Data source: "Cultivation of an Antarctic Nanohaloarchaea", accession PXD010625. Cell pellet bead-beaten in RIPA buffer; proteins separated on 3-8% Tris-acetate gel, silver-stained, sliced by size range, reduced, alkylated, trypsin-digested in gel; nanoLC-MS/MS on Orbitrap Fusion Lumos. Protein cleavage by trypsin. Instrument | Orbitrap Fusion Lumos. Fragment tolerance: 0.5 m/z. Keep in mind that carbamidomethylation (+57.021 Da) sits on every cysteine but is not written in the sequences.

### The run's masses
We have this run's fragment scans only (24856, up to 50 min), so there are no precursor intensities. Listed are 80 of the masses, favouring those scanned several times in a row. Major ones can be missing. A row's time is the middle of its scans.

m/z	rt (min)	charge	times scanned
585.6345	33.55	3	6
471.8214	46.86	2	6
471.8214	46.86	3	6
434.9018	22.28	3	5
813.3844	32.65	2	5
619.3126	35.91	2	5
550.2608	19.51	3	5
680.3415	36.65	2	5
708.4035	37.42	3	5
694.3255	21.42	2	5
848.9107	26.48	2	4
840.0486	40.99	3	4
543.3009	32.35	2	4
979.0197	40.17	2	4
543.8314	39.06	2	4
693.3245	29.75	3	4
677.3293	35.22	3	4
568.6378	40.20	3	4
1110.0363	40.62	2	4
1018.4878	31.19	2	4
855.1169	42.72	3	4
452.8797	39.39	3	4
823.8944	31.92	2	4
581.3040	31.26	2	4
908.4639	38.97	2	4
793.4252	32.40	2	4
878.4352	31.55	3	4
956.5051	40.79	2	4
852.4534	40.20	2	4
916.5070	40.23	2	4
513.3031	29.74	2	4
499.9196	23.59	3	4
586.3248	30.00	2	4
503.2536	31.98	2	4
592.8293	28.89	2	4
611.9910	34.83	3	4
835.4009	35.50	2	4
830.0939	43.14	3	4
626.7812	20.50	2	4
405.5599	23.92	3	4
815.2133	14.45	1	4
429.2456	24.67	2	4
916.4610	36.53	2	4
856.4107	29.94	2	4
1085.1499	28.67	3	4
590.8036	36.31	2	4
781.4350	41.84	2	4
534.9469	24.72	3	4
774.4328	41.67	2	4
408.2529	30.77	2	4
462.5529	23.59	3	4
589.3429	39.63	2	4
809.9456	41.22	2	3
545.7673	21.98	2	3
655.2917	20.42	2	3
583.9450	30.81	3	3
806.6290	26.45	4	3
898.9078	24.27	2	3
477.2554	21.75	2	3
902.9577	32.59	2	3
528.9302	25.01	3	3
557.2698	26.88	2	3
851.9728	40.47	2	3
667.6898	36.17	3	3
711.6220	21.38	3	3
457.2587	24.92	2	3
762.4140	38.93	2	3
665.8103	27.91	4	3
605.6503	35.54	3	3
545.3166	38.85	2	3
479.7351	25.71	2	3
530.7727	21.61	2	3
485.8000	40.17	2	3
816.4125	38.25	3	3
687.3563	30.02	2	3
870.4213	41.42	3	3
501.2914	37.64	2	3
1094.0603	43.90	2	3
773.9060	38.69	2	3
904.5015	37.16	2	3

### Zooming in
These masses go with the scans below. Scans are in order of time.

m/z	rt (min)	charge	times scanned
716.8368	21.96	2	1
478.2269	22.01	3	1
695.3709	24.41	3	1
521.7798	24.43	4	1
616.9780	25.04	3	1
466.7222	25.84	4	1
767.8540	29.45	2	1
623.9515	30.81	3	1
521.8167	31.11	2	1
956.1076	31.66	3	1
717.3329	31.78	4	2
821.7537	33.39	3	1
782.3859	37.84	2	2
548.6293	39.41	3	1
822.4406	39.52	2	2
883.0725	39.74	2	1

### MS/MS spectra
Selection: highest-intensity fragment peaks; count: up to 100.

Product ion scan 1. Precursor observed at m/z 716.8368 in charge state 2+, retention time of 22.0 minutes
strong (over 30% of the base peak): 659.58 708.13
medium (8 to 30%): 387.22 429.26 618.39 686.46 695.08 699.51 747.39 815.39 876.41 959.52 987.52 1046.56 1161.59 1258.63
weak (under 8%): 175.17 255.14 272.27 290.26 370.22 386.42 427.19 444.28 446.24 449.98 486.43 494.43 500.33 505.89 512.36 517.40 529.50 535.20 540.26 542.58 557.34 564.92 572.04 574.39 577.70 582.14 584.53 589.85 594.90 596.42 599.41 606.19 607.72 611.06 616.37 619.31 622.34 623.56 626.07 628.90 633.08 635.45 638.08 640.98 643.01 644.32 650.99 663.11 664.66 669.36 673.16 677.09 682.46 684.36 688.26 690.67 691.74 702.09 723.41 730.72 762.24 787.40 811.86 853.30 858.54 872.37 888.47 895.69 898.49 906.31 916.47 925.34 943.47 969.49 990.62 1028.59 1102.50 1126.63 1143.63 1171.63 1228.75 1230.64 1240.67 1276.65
Best match: DRDGIEETAPSSR - firm, 99%
Ions assigned: 175.17 y1, 255.14 b2-NH3, 272.27 b2, 387.22 b3, 427.19 b4-NH3, 429.26 y4-NH3, 446.24 y4, 517.40 y5, 557.34 b5, 618.39 y6, 619.31 y6 13C, 659.58 y12^2, 686.46 b6, 708.13 p-H2O^2, 747.39 y7, 787.40 a7, 815.39 b7, 858.54 y8-H2O, 876.41 y8, 916.47 b8, 959.52 a9, 969.49 b9-H2O, 987.52 b9, 1028.59 y10-H2O, 1046.56 y10, 1161.59 y11, 1171.63 b11, 1230.64 a12, 1240.67 b12-H2O, 1258.63 b12

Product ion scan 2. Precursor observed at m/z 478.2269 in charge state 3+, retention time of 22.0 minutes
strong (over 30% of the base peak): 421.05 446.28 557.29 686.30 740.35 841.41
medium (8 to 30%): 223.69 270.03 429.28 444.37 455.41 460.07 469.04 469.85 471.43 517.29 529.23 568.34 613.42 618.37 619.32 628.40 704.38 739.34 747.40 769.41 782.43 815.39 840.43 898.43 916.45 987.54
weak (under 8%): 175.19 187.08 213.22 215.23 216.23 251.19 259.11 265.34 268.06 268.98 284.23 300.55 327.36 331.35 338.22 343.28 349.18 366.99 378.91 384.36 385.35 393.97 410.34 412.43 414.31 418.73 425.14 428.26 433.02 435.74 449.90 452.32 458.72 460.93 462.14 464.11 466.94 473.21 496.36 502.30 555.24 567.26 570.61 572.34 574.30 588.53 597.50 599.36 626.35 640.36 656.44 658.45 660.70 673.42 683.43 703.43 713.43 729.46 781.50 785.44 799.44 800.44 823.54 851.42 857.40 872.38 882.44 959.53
The same neutral mass as scan 1, at another charge and at about the same time. Shared peaks include scan 1's b7, b8, b9, y1, y4, y5, y6 and y7.
Best match: DRDGIEETAPSSR - firm, 99%
Ions assigned: 175.19 y1, 223.69 y4^2, 349.18 y3, 428.26 y4-H2O, 429.28 y4-NH3, 444.37 b4, 446.28 y4, 517.29 y5, 557.29 b5, 618.37 y6, 686.30 b6, 747.40 y7, 815.39 b7, 898.43 b8-H2O, 916.45 b8, 987.54 b9

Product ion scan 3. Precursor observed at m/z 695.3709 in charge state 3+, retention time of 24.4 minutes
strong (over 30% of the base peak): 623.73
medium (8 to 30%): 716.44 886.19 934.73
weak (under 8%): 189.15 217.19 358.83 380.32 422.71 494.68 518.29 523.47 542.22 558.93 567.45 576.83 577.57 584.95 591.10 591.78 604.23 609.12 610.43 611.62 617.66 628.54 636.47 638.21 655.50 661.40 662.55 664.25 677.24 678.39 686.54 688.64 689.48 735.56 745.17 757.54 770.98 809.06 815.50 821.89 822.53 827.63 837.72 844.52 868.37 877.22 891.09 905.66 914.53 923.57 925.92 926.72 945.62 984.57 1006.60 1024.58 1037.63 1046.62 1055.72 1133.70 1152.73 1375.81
Best match: TDPPGKIEISTTKPTNTQR - firm, 99%
Ions assigned: 358.83 y6^2, 623.73 y17^3 or y11^2, 689.48 p-H2O^3, 716.44 y6, 745.17 y13^2, 809.06 y14^2, 837.72 y15^2, 844.52 y7, 877.22 y16-H2O^2, 886.19 y16^2, 934.73 y17^2, 945.62 y8, 1133.70 y10

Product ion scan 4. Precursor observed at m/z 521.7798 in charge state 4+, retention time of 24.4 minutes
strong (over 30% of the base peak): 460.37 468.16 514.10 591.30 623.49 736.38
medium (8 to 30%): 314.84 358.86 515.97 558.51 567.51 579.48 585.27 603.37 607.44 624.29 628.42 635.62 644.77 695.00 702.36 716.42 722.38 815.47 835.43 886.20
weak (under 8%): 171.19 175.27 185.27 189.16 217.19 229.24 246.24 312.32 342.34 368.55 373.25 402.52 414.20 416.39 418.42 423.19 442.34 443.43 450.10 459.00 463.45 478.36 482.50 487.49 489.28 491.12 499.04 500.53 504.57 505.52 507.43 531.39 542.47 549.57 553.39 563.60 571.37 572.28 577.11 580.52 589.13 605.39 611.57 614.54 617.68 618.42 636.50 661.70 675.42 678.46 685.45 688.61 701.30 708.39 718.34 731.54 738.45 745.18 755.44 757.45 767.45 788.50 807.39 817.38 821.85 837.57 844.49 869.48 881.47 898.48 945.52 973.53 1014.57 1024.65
Same neutral mass as scan 3, in a different charge state and at about the same time. Recurring here: scan 3's y6, y6^2, y7, y8 and y16^2.
Best match: TDPPGKIEISTTKPTNTQR - firm, 98%
Ions assigned: 217.19 b2, 358.86 y6^2, 468.16 b5, 567.51 y10^2, 591.30 y16^3, 623.49 y17^3, 716.42 y6, 844.49 y7, 886.20 y16^2, 945.52 y8

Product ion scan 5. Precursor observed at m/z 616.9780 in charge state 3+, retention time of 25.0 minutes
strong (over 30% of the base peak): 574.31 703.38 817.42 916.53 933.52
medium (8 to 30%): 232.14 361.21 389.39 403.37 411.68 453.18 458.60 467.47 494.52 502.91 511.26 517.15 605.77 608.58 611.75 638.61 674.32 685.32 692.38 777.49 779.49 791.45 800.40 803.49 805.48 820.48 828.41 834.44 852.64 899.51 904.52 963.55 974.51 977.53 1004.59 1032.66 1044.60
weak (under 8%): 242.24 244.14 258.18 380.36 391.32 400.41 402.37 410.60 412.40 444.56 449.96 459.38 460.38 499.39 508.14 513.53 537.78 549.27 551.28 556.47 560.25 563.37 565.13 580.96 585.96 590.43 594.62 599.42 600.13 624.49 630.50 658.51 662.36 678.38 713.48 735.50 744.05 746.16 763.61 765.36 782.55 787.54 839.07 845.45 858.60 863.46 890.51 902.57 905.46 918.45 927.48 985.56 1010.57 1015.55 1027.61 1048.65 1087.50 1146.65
Best match: RKDYELQVNEGGVEGR - firm, 99%
Ions assigned: 232.14 y2, 361.21 y3, 403.37 b6^2, 460.38 y4, 467.47 b7^2, 517.15 b8^2 or y5, 563.37 b4, 574.31 y6, 638.61 b10^2, 674.32 b5-H2O, 685.32 y7-H2O, 692.38 b5, 703.38 y7, 777.49 a6, 800.40 y8-NH3 or b14-H2O^2, 805.48 b6, 817.42 y8, 899.51 y9-NH3, 916.53 y9, 933.52 b7, 1032.66 b8, 1044.60 y10, 1146.65 b9

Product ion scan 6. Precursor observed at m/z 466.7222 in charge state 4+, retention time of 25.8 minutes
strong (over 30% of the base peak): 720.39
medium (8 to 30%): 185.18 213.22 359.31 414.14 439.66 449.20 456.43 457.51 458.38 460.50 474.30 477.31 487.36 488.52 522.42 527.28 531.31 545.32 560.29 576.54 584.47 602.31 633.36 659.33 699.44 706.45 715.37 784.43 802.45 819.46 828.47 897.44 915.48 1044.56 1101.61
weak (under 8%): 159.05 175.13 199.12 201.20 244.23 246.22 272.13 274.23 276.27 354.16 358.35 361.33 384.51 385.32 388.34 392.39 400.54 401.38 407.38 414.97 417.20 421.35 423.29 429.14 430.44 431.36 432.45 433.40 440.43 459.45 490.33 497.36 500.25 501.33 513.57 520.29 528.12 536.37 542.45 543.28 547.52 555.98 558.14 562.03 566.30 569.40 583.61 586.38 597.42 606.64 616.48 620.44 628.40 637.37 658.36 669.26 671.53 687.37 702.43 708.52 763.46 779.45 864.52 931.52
Best match: unidentified

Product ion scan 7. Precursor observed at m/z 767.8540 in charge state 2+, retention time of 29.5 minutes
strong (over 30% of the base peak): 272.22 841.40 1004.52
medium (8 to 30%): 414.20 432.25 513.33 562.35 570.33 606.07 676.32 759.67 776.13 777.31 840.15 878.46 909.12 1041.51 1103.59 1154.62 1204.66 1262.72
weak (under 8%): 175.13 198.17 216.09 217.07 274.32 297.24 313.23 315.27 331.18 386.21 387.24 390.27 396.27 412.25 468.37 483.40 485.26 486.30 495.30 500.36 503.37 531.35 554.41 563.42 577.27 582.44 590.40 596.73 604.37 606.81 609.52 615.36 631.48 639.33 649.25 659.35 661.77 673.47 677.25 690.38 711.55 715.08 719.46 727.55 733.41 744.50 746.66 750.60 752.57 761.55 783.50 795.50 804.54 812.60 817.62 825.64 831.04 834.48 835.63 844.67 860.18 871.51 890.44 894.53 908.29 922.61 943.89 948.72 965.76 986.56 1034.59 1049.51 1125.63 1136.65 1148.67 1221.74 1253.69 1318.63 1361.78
Best match: TDNTVYPEDLDPR - firm, 99%
Ions assigned: 175.13 y1, 217.07 b2, 272.22 y2, 313.23 b3-H2O, 331.18 b3, 387.24 y3, 414.20 b4-H2O, 432.25 b4, 500.36 y4, 513.33 b5-H2O, 531.35 b5, 615.36 y5, 676.32 b6-H2O, 759.67 p-NH3^2, 841.40 y7, 986.56 y8-H2O, 1004.52 y8, 1103.59 y9, 1148.67 b10, 1204.66 y10, 1318.63 y11

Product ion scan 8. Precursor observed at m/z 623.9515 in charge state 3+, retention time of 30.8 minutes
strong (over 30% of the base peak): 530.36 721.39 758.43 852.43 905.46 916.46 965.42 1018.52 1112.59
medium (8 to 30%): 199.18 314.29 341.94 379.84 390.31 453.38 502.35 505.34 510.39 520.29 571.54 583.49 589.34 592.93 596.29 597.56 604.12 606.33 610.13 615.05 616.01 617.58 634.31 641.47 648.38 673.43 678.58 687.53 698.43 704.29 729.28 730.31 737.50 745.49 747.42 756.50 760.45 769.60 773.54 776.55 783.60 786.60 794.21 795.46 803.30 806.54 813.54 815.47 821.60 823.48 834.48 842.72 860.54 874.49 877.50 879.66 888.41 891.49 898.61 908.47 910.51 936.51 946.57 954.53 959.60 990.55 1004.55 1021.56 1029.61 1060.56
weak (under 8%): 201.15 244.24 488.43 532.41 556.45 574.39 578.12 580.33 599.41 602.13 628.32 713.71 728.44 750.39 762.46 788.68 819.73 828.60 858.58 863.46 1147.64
Best match: RMGGQPMFIMSEDSQR - firm, 99%
Ions assigned: 314.29 b6^2, 379.84 b7^2, 390.31 y3, 453.38 b8^2, 502.35 a5, 505.34 y4, 530.36 b5, 599.41 a6, 634.31 y5, 721.39 y6, 758.43 b7, 852.43 y7, 905.46 b8, 965.42 y8, 1018.52 b9, 1112.59 y9

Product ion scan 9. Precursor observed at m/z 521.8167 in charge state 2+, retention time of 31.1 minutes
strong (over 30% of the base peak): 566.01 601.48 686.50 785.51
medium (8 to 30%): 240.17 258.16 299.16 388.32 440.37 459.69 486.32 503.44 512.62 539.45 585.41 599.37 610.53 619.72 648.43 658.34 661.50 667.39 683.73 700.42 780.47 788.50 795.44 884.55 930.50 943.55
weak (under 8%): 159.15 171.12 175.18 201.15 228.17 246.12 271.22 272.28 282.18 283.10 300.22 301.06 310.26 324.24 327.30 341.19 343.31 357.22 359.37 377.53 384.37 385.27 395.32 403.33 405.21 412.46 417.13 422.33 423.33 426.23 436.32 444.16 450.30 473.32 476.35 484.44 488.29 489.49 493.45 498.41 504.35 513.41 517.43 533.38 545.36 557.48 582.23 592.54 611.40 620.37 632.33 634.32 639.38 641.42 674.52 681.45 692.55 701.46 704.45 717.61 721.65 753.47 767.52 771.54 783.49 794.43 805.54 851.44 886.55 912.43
Best match: GTVVTVTLPR - firm, 99%
Ions assigned: 159.15 b2, 175.18 y1, 240.17 b3-H2O, 258.16 b3, 272.28 y2, 357.22 b4, 385.27 y3, 486.32 y4, 585.41 y5, 658.34 b7, 686.50 y6, 753.47 b8-H2O, 767.52 y7-H2O, 771.54 b8, 785.51 y7, 884.55 y8

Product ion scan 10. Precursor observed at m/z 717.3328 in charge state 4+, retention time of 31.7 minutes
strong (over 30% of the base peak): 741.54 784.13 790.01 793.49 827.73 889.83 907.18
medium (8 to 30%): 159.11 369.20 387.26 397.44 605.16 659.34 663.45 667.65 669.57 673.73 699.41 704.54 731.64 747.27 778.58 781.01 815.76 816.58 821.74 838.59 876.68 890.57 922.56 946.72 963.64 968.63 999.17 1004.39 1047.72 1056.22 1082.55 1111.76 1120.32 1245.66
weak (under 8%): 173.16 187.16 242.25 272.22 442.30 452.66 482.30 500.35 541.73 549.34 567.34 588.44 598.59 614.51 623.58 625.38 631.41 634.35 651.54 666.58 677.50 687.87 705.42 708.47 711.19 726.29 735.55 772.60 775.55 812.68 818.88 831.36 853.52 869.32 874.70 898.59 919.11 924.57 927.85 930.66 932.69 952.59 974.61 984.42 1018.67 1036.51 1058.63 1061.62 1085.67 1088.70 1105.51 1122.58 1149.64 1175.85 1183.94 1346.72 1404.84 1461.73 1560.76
Best match: EAWLQQNALHDVDTYCEPEKTYR - firm, 99%
Ions assigned: 159.11 W immonium, 173.16 a2, 369.20 b3-H2O, 387.26 b3, 397.44 y6^2, 500.35 b4, 549.34 y4-H2O, 567.34 y4, 605.16 y14^3, 704.54 y17^3, 731.64 y11^2, 747.27 y18^3, 775.55 y6-H2O, 781.01 y12^2, 784.13 y19-H2O^3 or y19-NH3^3, 790.01 y19^3, 793.49 y6, 827.73 y20^3, 838.59 y13^2, 853.52 b7-NH3, 889.83 y21^3, 907.18 y14^2, 922.56 y7, 963.64 y15^2, 999.17 y16^2, 1036.51 b9-H2O, 1056.22 y17^2, 1082.55 y8, 1120.32 y18^2, 1245.66 y9, 1461.73 y11, 1560.76 y12

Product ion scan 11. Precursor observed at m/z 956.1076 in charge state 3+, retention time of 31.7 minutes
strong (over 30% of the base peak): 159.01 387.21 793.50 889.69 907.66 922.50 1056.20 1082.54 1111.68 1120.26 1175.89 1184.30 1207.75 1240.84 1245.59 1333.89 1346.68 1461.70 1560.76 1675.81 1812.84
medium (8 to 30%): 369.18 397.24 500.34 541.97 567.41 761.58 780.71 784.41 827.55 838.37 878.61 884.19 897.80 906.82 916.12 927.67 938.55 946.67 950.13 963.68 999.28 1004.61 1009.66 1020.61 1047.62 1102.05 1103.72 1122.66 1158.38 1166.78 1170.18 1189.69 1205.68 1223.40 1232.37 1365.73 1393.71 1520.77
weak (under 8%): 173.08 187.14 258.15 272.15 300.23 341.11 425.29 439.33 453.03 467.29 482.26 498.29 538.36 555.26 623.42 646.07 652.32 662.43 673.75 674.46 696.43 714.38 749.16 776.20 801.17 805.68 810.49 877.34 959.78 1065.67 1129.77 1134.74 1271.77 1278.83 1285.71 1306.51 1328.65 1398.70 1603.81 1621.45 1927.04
The same neutral mass as scan 10, in a different charge state and at about the same time. The peaks in common include that scan's y13^2, y14^2, y15^2, y16^2, y17^2, y18^2, y20^3 and y21^3.
Best match: EAWLQQNALHDVDTYCEPEKTYR - firm, 99%
Ions assigned: 159.01 W immonium, 173.08 a2, 369.18 b3-H2O, 387.21 b3, 397.24 y6^2, 439.33 y3, 482.26 b4-H2O, 500.34 b4, 541.97 y8^2, 567.41 y4, 623.42 y9^2, 696.43 y5, 780.71 y12^2, 793.50 y6, 827.55 y20^3, 838.37 y13^2, 884.19 b15-H2O^2, 889.69 y21^3, 906.82 y14^2, 922.50 y7, 950.13 p-H2O^3, 963.68 y15^2, 999.28 y16^2, 1056.20 y17^2, 1082.54 y8, 1120.26 y18^2, 1184.30 y19^2, 1205.68 b20-H2O^2, 1240.84 y20^2, 1245.59 y9, 1328.65 y10-H2O, 1333.89 y21^2, 1346.68 y10, 1461.70 y11, 1520.77 b13, 1560.76 y12, 1603.81 b14-H2O, 1675.81 y13, 1812.84 y14

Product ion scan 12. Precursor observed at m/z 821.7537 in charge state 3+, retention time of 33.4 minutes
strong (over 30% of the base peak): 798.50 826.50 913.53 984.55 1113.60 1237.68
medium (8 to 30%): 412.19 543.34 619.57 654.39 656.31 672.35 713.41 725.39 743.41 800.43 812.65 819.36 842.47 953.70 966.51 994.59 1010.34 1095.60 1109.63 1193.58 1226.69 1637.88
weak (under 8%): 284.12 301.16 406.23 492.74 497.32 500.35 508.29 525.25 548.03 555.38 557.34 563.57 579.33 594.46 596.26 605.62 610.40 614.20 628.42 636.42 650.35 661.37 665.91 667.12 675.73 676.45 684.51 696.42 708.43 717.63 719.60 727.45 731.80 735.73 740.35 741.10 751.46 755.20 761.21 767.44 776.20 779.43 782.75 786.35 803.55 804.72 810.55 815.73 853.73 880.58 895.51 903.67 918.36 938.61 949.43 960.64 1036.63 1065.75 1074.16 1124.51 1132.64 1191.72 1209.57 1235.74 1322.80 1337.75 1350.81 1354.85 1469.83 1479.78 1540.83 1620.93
Best match: IRDDGVGIPADQLEAAVAEHATSK - firm, 98%
Ions assigned: 406.23 y4, 500.35 b4, 543.34 y5, 555.38 b11^2, 557.34 b5, 619.57 b12^2, 628.42 a6, 654.39 y6-H2O, 656.31 b6, 672.35 y6, 696.42 b7-NH3, 713.41 b7, 725.39 y7-H2O, 743.41 y7, 798.50 a8, 819.36 y16^2, 826.50 b8, 842.47 y8, 913.53 y9, 966.51 y10-H2O, 984.55 y10, 994.59 b10, 1095.60 y11-H2O, 1109.63 b11, 1113.60 y11, 1226.69 y12, 1237.68 b12, 1337.75 y13-NH3, 1350.81 b13, 1354.85 y13, 1469.83 y14, 1479.78 b14, 1540.83 y15, 1637.88 y16

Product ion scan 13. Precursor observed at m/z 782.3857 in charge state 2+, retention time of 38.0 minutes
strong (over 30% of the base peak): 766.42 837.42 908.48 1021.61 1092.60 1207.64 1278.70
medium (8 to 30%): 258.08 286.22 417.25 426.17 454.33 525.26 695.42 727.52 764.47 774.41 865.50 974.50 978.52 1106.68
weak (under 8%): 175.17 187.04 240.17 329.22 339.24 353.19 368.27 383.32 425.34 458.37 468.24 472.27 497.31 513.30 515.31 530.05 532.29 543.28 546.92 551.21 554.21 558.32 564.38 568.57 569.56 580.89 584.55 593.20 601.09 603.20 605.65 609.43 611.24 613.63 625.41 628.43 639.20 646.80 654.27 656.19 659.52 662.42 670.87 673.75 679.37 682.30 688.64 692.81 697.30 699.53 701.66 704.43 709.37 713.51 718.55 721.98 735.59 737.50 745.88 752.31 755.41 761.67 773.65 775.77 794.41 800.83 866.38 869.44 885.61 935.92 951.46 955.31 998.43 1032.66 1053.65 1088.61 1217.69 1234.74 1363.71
Best match: EGVADALAAAYDLER - firm, 99%
Ions assigned: 175.17 y1, 187.04 b2, 258.08 a3, 286.22 b3, 329.22 a4, 339.24 b4-H2O, 417.25 y3, 454.33 b5-H2O, 472.27 b5, 525.26 b6-H2O, 532.29 y4, 543.28 b6, 695.42 y5, 709.37 b8-H2O, 727.52 b8, 766.42 y6, 837.42 y7, 869.44 b10, 908.48 y8, 1021.61 y9, 1032.66 b11, 1092.60 y10, 1207.64 y11, 1278.70 y12

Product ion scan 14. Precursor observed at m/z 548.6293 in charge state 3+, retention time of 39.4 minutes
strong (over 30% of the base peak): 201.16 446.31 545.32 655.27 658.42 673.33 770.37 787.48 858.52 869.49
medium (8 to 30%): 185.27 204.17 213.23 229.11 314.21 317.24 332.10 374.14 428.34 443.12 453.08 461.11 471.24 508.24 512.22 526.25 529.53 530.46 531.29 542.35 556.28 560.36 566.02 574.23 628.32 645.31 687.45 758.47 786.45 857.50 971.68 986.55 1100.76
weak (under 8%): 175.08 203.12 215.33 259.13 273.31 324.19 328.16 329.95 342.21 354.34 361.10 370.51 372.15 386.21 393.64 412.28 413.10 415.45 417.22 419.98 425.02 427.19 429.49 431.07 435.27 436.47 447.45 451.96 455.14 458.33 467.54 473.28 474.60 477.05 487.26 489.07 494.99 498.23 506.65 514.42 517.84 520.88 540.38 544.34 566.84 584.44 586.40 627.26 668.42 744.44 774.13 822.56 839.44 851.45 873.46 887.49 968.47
Best match: VLSDEEIAELVELGK - firm, 99%
Ions assigned: 185.27 a2, 204.17 y2, 213.23 b2, 317.24 y3, 428.34 y4-H2O, 429.49 y4-H2O 13C, 446.31 y4, 447.45 y4 13C, 526.25 b5-H2O, 544.34 b5, 545.32 y5, 645.31 a6, 655.27 b12-H2O^2 or b6-H2O, 658.42 y6, 673.33 b6, 786.45 b7, 787.48 y7, 839.44 b8-H2O, 857.50 b8, 858.52 y8, 968.47 b9-H2O, 971.68 y9, 986.55 b9, 1100.76 y10

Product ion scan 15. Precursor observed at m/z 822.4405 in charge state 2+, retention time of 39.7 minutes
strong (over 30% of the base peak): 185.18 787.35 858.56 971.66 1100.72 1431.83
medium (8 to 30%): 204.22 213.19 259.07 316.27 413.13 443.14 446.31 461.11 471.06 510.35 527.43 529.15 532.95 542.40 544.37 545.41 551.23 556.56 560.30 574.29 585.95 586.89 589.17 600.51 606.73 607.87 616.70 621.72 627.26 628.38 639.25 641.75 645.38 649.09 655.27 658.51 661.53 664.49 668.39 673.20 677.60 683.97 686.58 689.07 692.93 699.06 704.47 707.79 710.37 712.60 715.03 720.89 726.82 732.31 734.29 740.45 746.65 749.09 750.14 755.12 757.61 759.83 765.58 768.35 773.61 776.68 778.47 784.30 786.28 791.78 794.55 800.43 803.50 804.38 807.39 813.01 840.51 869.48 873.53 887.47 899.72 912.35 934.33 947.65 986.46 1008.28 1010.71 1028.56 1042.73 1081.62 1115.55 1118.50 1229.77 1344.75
Same neutral mass as scan 14, in a different charge state and at about the same time. Recurring here: scan 14's y2, y4, y5, y6, y7, y8, y9 and y10.
Best match: VLSDEEIAELVELGK - firm, 99%
Ions assigned: 185.18 a2, 204.22 y2, 213.19 b2, 446.31 y4, 527.43 y5-H2O, 544.37 b5, 545.41 y5, 645.38 a6, 655.27 b6-H2O, 658.51 y6, 787.35 y7, 840.51 y8-H2O, 858.56 y8, 971.66 y9, 986.46 b9, 1081.62 b10-H2O, 1100.72 y10, 1229.77 y11, 1344.75 y12, 1431.83 y13

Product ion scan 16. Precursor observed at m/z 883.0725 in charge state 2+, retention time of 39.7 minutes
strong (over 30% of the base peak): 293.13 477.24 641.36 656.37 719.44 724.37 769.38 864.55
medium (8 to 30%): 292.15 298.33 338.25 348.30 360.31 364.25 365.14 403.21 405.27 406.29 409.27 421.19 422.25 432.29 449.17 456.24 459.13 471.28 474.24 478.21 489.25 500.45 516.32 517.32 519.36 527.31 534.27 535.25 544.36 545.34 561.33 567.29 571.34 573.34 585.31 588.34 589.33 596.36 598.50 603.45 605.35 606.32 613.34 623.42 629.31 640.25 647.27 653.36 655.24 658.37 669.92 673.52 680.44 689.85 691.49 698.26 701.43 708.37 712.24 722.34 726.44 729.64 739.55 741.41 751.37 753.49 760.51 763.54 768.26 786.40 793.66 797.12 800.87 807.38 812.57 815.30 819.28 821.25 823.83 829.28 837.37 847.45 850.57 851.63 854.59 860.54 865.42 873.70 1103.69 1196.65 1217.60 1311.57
Best match: no peptide assigned

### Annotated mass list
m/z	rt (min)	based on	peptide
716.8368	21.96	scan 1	DRDGIEETAPSSR
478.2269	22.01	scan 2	DRDGIEETAPSSR
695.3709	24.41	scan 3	TDPPGKIEISTTKPTNTQR
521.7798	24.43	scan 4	TDPPGKIEISTTKPTNTQR
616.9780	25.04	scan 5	RKDYELQVNEGGVEGR
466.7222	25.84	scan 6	unlabelled
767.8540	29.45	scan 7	TDNTVYPEDLDPR
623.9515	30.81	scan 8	RMGGQPMFIMSEDSQR
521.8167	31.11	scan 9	GTVVTVTLPR
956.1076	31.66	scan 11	EAWLQQNALHDVDTYCEPEKTYR
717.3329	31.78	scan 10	EAWLQQNALHDVDTYCEPEKTYR
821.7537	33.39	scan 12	IRDDGVGIPADQLEAAVAEHATSK
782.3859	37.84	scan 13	EGVADALAAAYDLER
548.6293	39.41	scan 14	VLSDEEIAELVELGK
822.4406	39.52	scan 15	VLSDEEIAELVELGK
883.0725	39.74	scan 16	unlabelled